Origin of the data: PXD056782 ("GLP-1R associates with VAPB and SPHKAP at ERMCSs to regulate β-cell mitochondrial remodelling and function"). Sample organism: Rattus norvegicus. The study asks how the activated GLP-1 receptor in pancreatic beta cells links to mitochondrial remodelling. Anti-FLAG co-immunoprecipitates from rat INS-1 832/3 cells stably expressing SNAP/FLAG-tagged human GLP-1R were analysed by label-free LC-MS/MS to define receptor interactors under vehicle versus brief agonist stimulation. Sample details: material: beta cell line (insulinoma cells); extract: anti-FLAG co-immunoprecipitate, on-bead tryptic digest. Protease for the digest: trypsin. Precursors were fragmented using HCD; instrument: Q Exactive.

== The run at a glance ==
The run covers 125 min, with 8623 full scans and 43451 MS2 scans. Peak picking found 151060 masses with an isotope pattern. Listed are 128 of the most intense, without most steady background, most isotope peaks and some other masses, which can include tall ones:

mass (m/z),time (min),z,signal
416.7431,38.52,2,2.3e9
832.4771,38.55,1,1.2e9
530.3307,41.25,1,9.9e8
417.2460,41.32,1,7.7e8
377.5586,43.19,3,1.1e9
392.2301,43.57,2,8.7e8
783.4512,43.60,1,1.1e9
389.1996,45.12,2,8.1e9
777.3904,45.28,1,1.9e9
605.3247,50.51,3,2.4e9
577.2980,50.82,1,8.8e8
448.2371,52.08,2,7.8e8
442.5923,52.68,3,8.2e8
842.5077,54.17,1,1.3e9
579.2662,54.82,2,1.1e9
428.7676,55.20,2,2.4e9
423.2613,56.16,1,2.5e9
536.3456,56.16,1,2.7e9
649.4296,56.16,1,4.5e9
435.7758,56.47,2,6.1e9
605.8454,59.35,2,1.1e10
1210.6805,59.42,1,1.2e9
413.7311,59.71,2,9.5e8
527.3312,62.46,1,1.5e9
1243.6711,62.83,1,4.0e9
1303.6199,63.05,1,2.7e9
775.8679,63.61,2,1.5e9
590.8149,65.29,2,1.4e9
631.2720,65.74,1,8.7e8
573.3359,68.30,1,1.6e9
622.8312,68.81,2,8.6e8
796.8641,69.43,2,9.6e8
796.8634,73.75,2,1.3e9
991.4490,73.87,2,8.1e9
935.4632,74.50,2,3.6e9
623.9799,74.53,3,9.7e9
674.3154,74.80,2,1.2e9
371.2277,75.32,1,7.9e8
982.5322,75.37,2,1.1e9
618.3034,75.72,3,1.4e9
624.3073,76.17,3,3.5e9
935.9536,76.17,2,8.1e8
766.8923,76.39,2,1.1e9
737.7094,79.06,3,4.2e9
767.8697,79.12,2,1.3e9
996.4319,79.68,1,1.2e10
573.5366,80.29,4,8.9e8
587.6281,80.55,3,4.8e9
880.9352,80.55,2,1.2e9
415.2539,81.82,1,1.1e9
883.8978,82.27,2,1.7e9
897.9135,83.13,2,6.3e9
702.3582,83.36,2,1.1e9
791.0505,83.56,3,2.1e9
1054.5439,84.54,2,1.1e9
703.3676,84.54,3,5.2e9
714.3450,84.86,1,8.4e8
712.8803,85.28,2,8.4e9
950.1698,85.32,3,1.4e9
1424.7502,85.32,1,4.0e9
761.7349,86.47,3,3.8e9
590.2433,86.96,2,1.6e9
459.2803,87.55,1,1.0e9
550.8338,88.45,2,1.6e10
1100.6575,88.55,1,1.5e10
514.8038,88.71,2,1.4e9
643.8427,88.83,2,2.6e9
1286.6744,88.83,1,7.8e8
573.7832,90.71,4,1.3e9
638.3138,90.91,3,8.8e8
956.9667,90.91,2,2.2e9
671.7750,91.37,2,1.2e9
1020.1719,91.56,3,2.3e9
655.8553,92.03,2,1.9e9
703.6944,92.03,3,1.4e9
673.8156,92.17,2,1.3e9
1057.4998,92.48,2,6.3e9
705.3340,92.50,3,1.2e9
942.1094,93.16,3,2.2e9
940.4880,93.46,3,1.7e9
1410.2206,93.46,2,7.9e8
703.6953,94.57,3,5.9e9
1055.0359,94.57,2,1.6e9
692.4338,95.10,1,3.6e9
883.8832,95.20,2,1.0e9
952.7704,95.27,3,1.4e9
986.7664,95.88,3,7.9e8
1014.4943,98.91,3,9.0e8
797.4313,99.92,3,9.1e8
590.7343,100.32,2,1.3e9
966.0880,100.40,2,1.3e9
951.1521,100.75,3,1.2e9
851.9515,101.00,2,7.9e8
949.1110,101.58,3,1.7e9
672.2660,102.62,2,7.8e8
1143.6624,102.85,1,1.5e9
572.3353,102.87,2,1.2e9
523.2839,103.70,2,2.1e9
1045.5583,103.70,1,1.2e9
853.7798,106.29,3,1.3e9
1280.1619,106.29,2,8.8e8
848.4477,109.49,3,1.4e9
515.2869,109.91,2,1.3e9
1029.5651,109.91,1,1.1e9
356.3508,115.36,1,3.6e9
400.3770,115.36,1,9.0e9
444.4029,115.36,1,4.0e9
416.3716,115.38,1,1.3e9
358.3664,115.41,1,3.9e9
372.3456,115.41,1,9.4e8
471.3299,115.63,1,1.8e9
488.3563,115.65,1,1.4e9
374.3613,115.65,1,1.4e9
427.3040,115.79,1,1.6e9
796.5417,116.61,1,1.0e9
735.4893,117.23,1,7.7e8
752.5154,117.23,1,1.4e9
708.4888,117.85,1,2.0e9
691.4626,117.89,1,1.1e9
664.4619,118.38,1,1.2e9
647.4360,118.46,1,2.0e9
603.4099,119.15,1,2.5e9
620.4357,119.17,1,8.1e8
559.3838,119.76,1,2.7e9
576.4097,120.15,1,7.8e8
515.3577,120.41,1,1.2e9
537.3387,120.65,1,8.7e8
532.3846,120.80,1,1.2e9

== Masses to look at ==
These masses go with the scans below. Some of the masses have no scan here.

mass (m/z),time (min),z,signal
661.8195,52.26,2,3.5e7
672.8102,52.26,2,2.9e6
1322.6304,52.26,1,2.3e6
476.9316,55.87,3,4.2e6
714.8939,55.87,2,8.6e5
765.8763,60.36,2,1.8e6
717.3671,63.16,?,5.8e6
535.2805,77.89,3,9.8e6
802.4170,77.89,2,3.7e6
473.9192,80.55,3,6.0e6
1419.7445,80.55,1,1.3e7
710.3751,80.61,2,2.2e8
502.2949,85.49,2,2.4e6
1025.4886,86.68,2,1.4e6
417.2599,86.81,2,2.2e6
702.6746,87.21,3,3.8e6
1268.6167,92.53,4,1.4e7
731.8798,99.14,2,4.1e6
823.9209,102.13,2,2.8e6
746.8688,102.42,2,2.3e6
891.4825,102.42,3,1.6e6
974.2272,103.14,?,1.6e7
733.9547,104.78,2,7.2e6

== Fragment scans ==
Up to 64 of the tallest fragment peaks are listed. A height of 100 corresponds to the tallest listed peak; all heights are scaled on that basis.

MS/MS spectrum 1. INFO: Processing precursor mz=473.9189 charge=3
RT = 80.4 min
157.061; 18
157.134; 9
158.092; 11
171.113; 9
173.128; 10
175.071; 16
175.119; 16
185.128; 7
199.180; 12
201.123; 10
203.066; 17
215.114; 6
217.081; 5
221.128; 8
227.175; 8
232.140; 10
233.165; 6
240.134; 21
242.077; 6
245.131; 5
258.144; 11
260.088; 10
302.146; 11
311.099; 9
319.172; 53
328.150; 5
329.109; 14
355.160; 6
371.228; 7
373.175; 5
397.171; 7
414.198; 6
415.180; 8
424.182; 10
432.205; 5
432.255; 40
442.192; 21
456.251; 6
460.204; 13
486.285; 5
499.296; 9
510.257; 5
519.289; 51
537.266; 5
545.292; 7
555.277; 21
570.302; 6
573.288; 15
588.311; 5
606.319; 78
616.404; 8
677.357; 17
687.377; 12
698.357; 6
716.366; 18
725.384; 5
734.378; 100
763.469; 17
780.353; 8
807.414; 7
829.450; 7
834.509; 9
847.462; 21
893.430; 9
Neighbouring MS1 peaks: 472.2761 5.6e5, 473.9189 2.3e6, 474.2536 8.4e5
Likeliest peptide: SDGSLLLGASSLSGR (99%)
Identified fragments:
158.092,y1-NH3
171.113,LG internal
173.128,SL-CO internal
175.071,a2
175.119,y1
199.180,LL-CO internal
201.123,SL internal
203.066,b2
215.114,y2-NH3
227.175,LL internal
232.140,y2
240.134,GSL-H2O internal
242.077,b3-H2O
258.144,GSL internal
260.088,b3
302.146,y3-NH3
319.172,y3
329.109,b4-H2O
371.228,GSLL internal
432.205,a5
432.255,y4
442.192,b5-H2O
460.204,b5
519.289,y5
545.292,a6
555.277,b6-H2O
573.288,b6
588.311,y6-H2O
606.319,y6
677.357,y7
716.366,y8-H2O
725.384,b8-H2O
734.378,y8
829.450,y9-H2O
847.462,y9

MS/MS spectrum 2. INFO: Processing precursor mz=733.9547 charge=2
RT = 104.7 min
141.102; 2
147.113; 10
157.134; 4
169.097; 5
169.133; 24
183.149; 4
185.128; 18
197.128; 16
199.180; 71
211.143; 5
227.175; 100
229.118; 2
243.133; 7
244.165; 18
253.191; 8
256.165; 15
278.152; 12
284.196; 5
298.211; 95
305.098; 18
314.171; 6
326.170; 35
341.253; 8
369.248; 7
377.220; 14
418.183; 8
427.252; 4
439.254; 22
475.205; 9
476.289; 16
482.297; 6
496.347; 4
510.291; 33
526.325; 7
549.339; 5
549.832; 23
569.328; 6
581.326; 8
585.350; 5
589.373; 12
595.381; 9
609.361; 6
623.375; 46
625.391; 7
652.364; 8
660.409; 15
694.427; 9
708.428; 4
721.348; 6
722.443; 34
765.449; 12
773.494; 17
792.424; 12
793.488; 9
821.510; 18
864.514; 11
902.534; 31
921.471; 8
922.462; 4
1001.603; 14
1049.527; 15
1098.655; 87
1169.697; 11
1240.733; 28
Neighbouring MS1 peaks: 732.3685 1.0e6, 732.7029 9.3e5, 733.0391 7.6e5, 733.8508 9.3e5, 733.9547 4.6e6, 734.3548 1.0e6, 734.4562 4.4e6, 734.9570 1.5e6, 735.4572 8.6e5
Likeliest peptide: ILAAPVELALVVMK (99%)
Identified fragments:
141.102,AP-CO internal
147.113,y1
157.134,LA-CO internal
169.097,AP internal
169.133,PV-CO internal
185.128,LA internal
197.128,PV internal
199.180,a2
227.175,b2
229.118,VE internal
243.133,EL internal
256.165,LAA internal
278.152,y2
284.196,ALV internal
298.211,b3
314.171,ELA internal
326.170,PVE internal
341.253,a4
369.248,b4
377.220,y3
427.252,ELAL internal
439.254,PVEL internal
476.289,y4
510.291,PVELA internal
549.832,y10 2+
585.350,y11 2+
589.373,y5
623.375,PVELAL internal
660.409,y6
773.494,y7
902.534,y8
1001.603,y9
1098.655,y10
1169.697,y11
1240.733,y12

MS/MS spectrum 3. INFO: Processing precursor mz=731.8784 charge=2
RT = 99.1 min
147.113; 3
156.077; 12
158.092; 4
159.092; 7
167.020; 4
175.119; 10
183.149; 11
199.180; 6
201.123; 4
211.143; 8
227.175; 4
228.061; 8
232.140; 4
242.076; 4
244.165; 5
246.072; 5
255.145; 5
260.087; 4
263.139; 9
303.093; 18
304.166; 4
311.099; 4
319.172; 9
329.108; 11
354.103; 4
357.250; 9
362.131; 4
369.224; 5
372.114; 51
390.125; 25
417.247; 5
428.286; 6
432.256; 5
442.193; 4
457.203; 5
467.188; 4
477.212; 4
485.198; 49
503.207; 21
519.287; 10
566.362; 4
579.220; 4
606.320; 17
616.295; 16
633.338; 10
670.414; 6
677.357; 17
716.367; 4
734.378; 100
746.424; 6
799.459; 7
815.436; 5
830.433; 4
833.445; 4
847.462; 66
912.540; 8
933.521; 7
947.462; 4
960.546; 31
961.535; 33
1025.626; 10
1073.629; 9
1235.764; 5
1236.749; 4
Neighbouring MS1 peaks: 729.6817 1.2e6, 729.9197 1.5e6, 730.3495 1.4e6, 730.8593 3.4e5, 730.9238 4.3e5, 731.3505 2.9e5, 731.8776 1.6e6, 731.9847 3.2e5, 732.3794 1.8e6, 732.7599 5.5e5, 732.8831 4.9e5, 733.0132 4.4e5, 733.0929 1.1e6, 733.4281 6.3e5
Relative to scan 1, the neutral mass is about 43.01 Da heavier. Shared peaks include scan 1's y2, y3, y4, y5, y6, y7, y8 and y9. Shifted by that mass: that scan's b2 to 246.072, b3 to 303.093, b5 to 503.207, b6 to 616.295.
Likeliest peptide: (carb)-SDGSLLLGASSLSGR (90%)
Identified fragments:
158.092,y1-NH3
175.119,y1
199.180,LL-CO internal
201.123,SL internal
227.175,LL internal
228.061,b2-H2O
232.140,y2
242.076,DGS-H2O internal
246.072,b2
260.087,DGS internal
303.093,b3
319.172,y3
362.131,a4
372.114,b4-H2O
390.125,b4
432.256,y4
485.198,b5-H2O
503.207,b5
519.287,y5
606.320,y6
616.295,b6
677.357,y7
716.367,y8-H2O
734.378,y8
830.433,y9-NH3
847.462,y9
960.546,y10
1073.629,y11

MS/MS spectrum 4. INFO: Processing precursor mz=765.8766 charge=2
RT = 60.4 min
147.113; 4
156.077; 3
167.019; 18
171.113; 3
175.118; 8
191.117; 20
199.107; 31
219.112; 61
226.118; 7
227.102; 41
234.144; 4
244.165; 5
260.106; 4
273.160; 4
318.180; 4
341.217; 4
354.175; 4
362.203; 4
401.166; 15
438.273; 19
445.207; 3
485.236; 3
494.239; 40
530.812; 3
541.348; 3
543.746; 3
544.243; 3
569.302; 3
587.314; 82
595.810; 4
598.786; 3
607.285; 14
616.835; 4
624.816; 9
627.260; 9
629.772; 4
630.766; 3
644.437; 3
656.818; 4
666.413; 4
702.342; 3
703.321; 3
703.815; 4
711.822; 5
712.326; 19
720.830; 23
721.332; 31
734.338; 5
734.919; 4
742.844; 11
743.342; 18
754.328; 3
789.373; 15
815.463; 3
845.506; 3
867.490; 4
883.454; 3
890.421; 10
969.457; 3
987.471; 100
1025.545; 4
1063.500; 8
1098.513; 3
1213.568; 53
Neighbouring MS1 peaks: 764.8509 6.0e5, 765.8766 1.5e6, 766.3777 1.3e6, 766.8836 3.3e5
Likeliest peptide: FAVPEPTSDPQQSK (99%)
Identified fragments:
147.113,y1
171.113,AV internal
191.117,a2
199.107,PT internal
219.112,b2
226.118,PQ internal
227.102,PE internal
234.144,y2
318.180,b3
354.175,PQQ internal
362.203,y3
401.166,PTSD internal
485.236,y9-H2O 2+
494.239,y9 2+
569.302,y5-H2O
587.314,y5
607.285,y11 2+
627.260,PEPTSD internal
656.818,y12 2+
702.342,y6
789.373,y7
890.421,y8
969.457,y9-H2O
987.471,y9
1098.513,y10-H2O
1213.568,y11

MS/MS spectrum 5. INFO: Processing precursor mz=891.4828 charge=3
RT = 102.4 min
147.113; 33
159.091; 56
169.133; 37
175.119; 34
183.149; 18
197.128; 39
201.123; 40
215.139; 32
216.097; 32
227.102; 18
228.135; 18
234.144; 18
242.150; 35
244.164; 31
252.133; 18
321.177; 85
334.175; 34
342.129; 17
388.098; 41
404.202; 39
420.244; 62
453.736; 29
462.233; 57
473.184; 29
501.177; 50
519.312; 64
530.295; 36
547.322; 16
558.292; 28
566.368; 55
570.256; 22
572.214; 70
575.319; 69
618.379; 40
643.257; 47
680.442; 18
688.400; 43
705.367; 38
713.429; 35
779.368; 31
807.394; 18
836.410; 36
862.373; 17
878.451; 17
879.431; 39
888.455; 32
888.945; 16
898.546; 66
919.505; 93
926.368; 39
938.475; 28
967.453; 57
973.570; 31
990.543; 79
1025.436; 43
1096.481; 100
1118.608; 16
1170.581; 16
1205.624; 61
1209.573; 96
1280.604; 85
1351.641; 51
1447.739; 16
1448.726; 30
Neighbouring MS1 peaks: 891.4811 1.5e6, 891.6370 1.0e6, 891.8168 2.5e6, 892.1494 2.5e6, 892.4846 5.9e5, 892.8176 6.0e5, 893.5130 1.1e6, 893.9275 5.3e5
Likeliest peptide: YGIQILPLPVMGGQSQASDVVVVSSK (99%)
Identified fragments:
147.113,y1
234.144,y2
321.177,y3
334.175,b3
420.244,y4
462.233,b4
519.312,y5
547.322,a5
558.292,b5-NH3
575.319,b5
618.379,y6
688.400,b6
879.431,y18-NH3 2+
898.546,b8
919.505,y9
990.543,y10
1118.608,y11
1205.624,y12
1447.739,y15

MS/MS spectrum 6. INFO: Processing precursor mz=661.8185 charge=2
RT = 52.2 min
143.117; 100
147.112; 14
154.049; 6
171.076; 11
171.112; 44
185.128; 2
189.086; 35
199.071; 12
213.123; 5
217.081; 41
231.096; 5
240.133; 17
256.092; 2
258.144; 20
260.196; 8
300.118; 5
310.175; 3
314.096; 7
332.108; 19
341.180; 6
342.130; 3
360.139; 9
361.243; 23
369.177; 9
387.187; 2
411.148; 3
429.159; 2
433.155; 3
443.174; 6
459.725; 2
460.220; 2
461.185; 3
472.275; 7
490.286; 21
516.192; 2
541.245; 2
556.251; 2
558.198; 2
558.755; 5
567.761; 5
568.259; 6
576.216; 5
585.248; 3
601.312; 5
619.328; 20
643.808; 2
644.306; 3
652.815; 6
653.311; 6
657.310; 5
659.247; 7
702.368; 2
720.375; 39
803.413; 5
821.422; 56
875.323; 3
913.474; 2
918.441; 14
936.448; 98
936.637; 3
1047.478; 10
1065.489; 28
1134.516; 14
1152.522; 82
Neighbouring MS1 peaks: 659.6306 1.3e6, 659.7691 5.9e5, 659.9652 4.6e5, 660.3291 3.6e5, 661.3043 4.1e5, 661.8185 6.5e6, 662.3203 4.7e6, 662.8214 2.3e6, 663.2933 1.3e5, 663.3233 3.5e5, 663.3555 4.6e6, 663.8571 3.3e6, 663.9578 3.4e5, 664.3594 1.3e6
Likeliest peptide: GLSEDTTEETLK (99%)
Identified fragments:
143.117,a2
147.112,y1
171.112,b2
189.086,SE-CO internal
199.071,SE-H2O internal
217.081,SE internal
231.096,TE internal
240.133,b3-H2O
258.144,b3
260.196,y2
314.096,SED-H2O internal
332.108,SED internal
342.130,TEE-H2O internal
360.139,TEE internal
361.243,y3
369.177,b4-H2O
387.187,b4
433.155,SEDT internal
459.725,y8-H2O 2+
460.220,y8-NH3 2+
461.185,TTEE internal
472.275,y4-H2O
490.286,y4
567.761,y10-H2O 2+
568.259,y10-H2O 2+ M+1
585.248,b6-H2O
601.312,y5-H2O
619.328,y5
652.815,p-H2O 2+
653.311,p-NH3 2+
702.368,y6-H2O
720.375,y6
803.413,y7-H2O
821.422,y7
918.441,y8-H2O
936.448,y8
1047.478,y9-H2O
1065.489,y9
1134.516,y10-H2O
1152.522,y10

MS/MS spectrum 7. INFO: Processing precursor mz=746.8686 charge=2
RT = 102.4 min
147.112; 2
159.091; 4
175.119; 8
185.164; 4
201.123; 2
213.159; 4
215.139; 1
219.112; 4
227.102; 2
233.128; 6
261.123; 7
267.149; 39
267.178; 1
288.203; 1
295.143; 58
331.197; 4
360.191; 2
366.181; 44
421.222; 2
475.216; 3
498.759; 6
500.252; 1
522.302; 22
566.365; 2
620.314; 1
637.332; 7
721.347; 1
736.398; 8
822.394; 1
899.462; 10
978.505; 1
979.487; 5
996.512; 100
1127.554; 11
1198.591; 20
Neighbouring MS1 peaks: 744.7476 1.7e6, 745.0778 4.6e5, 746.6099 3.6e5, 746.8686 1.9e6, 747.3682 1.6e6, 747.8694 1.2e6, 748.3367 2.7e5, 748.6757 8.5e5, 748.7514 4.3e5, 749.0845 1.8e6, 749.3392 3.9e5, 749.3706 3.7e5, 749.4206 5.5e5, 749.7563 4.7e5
Likeliest peptide: FFAMPYVDSFIR (99%)
Identified fragments:
175.119,y1
219.112,FA internal
233.128,PY-CO internal
261.123,PY internal
267.149,a2
288.203,y2
295.143,b2
360.191,y6-NH3 2+
366.181,b3
475.216,PYVD internal
498.759,y8 2+
522.302,y4
637.332,y5
736.398,y6
899.462,y7
978.505,y8-H2O
979.487,y8-NH3
996.512,y8
1127.554,y9
1198.591,y10

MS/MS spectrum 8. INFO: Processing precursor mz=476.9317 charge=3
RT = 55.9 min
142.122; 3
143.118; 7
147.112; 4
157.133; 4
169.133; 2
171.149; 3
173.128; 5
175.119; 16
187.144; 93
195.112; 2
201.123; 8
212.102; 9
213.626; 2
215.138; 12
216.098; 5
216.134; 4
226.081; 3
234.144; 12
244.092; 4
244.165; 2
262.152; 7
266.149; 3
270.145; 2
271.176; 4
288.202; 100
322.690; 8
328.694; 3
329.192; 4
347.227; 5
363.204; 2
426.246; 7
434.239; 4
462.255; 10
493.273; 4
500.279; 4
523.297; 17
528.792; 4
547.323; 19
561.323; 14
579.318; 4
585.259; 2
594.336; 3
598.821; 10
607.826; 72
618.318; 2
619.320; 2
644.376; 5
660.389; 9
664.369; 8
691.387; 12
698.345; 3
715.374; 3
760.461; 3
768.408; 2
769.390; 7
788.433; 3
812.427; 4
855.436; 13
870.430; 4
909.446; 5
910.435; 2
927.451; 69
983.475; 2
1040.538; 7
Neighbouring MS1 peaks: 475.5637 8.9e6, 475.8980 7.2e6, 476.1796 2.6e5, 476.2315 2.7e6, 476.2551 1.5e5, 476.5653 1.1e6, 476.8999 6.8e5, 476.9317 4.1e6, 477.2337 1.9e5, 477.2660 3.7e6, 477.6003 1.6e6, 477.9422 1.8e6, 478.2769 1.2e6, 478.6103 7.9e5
Likeliest peptide: TLGTAISERPDLR (99%)
Identified fragments:
173.128,IS-CO internal
175.119,y1
187.144,a2
201.123,IS internal
215.138,b2
244.165,a3
271.176,y2-NH3
288.202,y2
328.694,y5 2+
493.273,y8 2+
500.279,y4
528.792,y9 2+
579.318,y10 2+
598.821,y11-H2O 2+
607.826,y11 2+
619.320,b12-NH3 2+
664.369,y12 2+
855.436,y7-NH3

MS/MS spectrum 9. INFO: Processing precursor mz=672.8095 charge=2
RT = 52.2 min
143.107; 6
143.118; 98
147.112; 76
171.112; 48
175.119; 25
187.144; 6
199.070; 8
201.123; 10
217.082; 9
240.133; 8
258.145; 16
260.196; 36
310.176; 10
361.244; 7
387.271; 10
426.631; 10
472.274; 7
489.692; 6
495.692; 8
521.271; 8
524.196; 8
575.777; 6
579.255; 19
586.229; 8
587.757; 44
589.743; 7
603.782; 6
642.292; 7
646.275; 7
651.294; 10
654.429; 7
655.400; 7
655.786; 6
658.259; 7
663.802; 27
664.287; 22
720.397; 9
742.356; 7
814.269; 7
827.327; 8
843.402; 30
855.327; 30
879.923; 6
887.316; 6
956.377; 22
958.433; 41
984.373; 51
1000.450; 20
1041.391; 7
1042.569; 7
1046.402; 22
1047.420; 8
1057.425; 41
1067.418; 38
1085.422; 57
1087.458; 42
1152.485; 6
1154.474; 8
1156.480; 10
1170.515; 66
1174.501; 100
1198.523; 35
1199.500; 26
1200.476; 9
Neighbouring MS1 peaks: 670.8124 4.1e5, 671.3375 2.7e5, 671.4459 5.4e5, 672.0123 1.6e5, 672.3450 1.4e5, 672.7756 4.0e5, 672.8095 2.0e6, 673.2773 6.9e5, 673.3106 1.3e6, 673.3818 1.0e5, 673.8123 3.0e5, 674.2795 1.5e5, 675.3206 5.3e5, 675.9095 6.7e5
Relative to scan 6, this peptide measures about 21.98 Da heavier. Shared peaks include scan 6's b2, b3, y1, y2 and y3. Shifted by that mass: scan 6's y6 to 742.356, y7 to 843.402, y8 to 958.433, y10 to 1174.501.
Likeliest peptide: GLSEDTTEETLK and a sodium ion in place of a proton (+21.982 Da), position not fixed by the fragments (90%)
Identified fragments:
143.118,a2
147.112,y1
171.112,b2
199.070,SE-H2O internal
201.123,LS internal
217.082,SE internal
240.133,b3-H2O
258.145,b3
260.196,y2
361.244,y3
587.757,y10 2+
663.802,p-H2O 2+
742.356,y6
843.402,y7
956.377,a9
958.433,y8
984.373,b9
1057.425,a10
1067.418,b10-H2O
1085.422,b10
1174.501,y10

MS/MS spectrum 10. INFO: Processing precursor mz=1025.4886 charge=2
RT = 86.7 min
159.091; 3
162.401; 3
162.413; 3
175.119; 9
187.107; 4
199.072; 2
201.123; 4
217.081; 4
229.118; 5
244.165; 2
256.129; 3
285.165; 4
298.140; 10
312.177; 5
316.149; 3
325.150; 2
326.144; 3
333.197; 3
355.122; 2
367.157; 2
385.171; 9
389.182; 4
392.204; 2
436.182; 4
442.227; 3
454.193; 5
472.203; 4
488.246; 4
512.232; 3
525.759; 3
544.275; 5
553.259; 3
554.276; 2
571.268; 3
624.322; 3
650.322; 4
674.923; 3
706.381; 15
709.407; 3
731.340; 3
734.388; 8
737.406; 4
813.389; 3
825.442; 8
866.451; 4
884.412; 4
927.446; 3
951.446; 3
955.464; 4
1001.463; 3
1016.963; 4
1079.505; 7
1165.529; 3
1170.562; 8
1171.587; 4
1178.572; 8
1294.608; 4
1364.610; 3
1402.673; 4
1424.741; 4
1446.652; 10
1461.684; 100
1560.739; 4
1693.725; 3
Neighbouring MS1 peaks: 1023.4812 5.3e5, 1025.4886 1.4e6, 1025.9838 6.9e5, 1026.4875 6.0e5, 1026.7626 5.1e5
Likeliest peptide: ESVSSVPADVETDESVLMR (99%)
Identified fragments:
175.119,y1
187.107,SV internal
199.072,b2-H2O
201.123,VE-CO internal
217.081,b2
229.118,VE internal
298.140,b3-H2O
316.149,b3
385.171,b4-H2O
472.203,b5-H2O
512.232,PADVE internal
571.268,b6-H2O
731.340,y13 2+
734.388,y6
1016.963,p-NH3 2+
1079.505,y9
1178.572,y10
1364.610,y12
1461.684,y13
1560.739,y14

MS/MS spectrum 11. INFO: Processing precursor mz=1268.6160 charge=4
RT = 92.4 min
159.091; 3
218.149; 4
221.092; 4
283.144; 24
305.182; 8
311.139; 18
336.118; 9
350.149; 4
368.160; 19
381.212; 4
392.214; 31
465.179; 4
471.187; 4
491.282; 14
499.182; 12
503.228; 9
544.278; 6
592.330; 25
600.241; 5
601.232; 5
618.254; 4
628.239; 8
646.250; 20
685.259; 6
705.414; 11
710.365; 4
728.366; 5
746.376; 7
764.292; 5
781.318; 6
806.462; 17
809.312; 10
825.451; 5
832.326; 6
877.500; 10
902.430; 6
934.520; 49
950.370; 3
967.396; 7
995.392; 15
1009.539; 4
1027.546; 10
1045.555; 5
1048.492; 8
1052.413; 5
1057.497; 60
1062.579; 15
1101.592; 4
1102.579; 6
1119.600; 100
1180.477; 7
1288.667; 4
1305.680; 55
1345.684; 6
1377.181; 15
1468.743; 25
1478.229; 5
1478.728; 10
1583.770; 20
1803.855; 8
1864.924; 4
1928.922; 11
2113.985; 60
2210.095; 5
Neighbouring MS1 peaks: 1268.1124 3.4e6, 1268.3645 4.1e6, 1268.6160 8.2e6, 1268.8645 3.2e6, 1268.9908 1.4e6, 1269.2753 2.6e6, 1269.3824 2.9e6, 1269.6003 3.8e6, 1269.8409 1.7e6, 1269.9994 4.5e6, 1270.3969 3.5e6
Likeliest peptide: unknown

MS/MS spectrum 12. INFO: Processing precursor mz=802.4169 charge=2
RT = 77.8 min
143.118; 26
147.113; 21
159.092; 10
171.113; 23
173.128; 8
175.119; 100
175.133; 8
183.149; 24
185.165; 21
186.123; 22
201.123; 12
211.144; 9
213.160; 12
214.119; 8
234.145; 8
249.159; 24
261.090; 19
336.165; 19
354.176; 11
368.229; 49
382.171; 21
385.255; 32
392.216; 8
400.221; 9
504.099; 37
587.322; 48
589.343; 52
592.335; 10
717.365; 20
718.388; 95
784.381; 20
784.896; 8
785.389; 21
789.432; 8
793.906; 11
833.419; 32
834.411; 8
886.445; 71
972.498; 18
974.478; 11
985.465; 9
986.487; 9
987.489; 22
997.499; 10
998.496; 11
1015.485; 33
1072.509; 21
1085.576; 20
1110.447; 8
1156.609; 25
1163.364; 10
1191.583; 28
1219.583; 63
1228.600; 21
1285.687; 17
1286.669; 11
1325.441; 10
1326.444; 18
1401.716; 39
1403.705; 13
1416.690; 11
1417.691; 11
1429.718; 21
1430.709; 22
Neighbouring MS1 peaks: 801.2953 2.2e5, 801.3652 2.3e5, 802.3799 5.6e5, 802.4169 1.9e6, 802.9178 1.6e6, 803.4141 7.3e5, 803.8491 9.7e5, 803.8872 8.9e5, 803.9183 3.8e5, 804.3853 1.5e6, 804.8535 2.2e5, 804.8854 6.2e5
Likeliest peptide: AVMEALRDEGFPIR (99%)
Identified fragments:
143.118,a2
171.113,b2
175.119,y1
183.149,PI-CO internal
211.144,PI internal
261.090,ME internal
368.229,y3-NH3
385.255,y3
587.322,y10 2+
589.343,y5
717.365,y12 2+
718.388,y6
793.906,p-NH3 2+
833.419,y7
886.445,b8
972.498,y8-NH3
987.489,a9
1015.485,b9
1072.509,b10
1085.576,y9-NH3
1156.609,y10-NH3
1191.583,a11
1219.583,b11
1401.716,a13
1416.690,y12-NH3
1417.691,y12-NH3 M+1
1429.718,b13
1430.709,b13 M+1

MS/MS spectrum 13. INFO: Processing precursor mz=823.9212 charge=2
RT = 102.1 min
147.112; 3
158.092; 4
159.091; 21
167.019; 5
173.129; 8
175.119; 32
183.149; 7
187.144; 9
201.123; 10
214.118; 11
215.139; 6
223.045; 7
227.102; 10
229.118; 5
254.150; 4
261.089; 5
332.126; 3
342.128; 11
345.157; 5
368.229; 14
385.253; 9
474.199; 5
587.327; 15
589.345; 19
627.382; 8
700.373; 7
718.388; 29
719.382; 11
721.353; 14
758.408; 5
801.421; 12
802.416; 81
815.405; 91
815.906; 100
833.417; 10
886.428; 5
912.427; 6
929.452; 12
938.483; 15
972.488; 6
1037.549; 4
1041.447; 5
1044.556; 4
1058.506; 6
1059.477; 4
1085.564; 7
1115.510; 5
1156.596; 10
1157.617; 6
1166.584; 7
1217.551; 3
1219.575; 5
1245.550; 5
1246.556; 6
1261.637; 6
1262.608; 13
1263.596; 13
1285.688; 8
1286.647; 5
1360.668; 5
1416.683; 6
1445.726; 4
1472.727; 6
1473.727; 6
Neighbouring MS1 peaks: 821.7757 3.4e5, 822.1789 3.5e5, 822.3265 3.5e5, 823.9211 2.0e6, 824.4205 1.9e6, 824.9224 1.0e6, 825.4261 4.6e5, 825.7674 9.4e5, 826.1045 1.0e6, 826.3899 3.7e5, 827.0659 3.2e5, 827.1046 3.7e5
Relative to scan 12, the neutral mass is about 43.01 Da heavier. Recurring here: that scan's y1, y3, y5, y6, y7 and y10 2+. Moved by the same mass: scan 12's b2 to 214.118, b8 to 929.452, b9 to 1058.506, b10 to 1115.510, b11 to 1262.608.
Likeliest peptide: (carb)-AVMEALRDEGFPIR (85%)
Identified fragments:
158.092,y1-NH3
175.119,y1
214.118,b2
261.089,ME internal
332.126,MEA internal
345.157,b3
368.229,y3-NH3
385.253,y3
474.199,b4
587.327,y10 2+
589.345,y5
700.373,y6-H2O
718.388,y6
815.405,p-NH3 2+
815.906,p-NH3 2+ M+1
833.417,y7
912.427,b8-NH3
929.452,b8
972.488,y8-NH3
1041.447,b9-NH3
1058.506,b9
1085.564,y9-NH3
1115.510,b10
1156.596,y10-NH3
1245.550,b11-NH3
1246.556,b11-NH3 M+1
1262.608,b11
1416.683,y12-NH3
1472.727,b13
1473.727,b13 M+1

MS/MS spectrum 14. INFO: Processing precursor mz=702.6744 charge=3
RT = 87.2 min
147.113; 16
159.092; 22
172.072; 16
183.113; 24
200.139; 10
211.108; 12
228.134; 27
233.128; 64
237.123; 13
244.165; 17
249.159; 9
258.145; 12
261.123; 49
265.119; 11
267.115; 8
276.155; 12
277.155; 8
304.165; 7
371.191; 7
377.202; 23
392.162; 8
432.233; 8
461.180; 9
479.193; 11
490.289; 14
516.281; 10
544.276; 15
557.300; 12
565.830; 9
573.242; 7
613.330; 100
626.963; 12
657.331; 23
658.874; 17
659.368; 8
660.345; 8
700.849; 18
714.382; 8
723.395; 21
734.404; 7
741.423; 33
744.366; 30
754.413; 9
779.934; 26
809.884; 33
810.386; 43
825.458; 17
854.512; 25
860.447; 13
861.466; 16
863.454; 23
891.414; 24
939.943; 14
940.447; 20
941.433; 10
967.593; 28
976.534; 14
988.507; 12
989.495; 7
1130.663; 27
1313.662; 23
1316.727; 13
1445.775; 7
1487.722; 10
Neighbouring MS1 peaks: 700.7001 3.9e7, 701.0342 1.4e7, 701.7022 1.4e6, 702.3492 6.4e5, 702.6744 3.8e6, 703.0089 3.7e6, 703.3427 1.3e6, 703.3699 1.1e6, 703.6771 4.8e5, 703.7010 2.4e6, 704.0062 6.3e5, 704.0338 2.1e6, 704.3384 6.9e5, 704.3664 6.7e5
Likeliest peptide: INPYMSSPCHIEMILTEK (99%)
Identified fragments:
147.113,y1
200.139,a2
211.108,b2-NH3
228.134,b2
258.145,y2-H2O
276.155,y2
377.202,y3
392.162,PYM internal
432.233,y7 2+
479.193,PYMS internal
490.289,y4
557.300,y9 2+
626.963,y16 3+
657.331,y11 2+
700.849,y12 2+
734.404,y6
744.366,y13 2+
809.884,y14 2+
810.386,y14 2+ M+1
863.454,y7
891.414,y15 2+
939.943,y16 2+
940.447,y16 2+ M+1
976.534,y8
1313.662,y11
1487.722,y13

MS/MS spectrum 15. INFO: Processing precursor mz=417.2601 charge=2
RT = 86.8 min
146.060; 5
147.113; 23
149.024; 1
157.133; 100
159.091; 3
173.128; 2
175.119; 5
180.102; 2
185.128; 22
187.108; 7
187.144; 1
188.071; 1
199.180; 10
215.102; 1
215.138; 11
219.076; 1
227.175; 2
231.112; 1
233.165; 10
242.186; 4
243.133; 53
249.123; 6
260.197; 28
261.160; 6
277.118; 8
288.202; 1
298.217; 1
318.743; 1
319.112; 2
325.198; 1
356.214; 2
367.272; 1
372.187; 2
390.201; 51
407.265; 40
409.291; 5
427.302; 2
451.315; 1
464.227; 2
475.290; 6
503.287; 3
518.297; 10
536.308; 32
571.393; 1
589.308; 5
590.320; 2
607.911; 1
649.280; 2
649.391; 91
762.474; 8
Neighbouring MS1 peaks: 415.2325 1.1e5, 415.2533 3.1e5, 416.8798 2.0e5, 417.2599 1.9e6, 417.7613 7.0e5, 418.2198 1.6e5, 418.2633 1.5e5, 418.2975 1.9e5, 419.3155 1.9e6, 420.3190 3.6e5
Likeliest peptide: AILLFEK (70%) / ALLLFEK (5%) / ALIIFEK (5%)
These differ only by I and L, which have the same mass.
Identified fragments for the first candidate:
147.113,y1
157.133,a2
185.128,b2
199.180,IL-CO internal
227.175,IL internal
233.165,LF-CO internal
249.123,FE-CO internal
261.160,LF internal
277.118,FE internal
325.198,y5 2+
390.201,LFE internal
503.287,LLFE internal
518.297,y4-H2O
536.308,y4
649.391,y5
762.474,y6

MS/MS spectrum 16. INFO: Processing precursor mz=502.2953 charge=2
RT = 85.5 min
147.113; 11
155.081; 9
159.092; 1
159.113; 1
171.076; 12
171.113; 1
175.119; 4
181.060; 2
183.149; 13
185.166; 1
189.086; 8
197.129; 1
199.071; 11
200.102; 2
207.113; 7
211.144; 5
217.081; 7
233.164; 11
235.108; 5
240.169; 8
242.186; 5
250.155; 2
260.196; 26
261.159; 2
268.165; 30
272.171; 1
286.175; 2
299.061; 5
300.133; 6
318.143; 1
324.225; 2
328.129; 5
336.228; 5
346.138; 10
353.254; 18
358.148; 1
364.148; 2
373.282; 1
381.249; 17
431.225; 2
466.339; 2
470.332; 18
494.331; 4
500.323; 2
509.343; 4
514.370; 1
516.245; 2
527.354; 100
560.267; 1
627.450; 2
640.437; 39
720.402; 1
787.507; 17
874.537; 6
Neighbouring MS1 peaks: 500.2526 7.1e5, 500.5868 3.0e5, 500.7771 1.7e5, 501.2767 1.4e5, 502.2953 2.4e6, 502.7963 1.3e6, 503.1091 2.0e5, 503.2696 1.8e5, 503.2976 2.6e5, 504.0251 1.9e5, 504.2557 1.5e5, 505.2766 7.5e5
Likeliest peptide: ESFLGPILK (99%)
Identified fragments:
147.113,y1
155.081,GP internal
171.113,LG internal
183.149,PI-CO internal
189.086,a2
199.071,b2-H2O
207.113,SF-CO internal
211.144,PI internal
217.081,b2
233.164,FL-CO internal
235.108,SF internal
242.186,y2-H2O
260.196,y2
261.159,FL internal
268.165,LGP internal
324.225,PIL internal
346.138,b3-H2O
364.148,b3
373.282,y3
381.249,LGPI internal
470.332,y4
516.245,b5-H2O
527.354,y5
640.437,y6
787.507,y7
874.537,y8

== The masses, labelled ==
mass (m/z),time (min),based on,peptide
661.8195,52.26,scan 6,GLSEDTTEETLK
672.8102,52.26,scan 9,"GLSEDTTEETLK plus a sodium ion in place of a proton (+21.982 Da), site not determined"
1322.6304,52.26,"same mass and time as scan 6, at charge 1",GLSEDTTEETLK
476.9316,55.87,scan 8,TLGTAISERPDLR
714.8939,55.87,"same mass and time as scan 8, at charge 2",TLGTAISERPDLR
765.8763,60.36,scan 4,FAVPEPTSDPQQSK
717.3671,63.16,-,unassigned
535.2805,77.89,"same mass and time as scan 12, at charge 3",AVMEALRDEGFPIR
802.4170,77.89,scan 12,AVMEALRDEGFPIR
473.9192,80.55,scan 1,SDGSLLLGASSLSGR
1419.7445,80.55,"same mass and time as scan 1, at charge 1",SDGSLLLGASSLSGR
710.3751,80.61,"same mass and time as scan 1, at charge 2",SDGSLLLGASSLSGR
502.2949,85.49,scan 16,ESFLGPILK
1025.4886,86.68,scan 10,ESVSSVPADVETDESVLMR
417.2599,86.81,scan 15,AILLFEK (I or L uncertain)
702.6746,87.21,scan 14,INPYMSSPCHIEMILTEK
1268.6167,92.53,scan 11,unassigned
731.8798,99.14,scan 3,(carb)-SDGSLLLGASSLSGR
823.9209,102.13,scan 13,(carb)-AVMEALRDEGFPIR
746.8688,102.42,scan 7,FFAMPYVDSFIR
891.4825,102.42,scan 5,YGIQILPLPVMGGQSQASDVVVVSSK
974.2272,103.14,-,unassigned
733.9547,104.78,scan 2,ILAAPVELALVVMK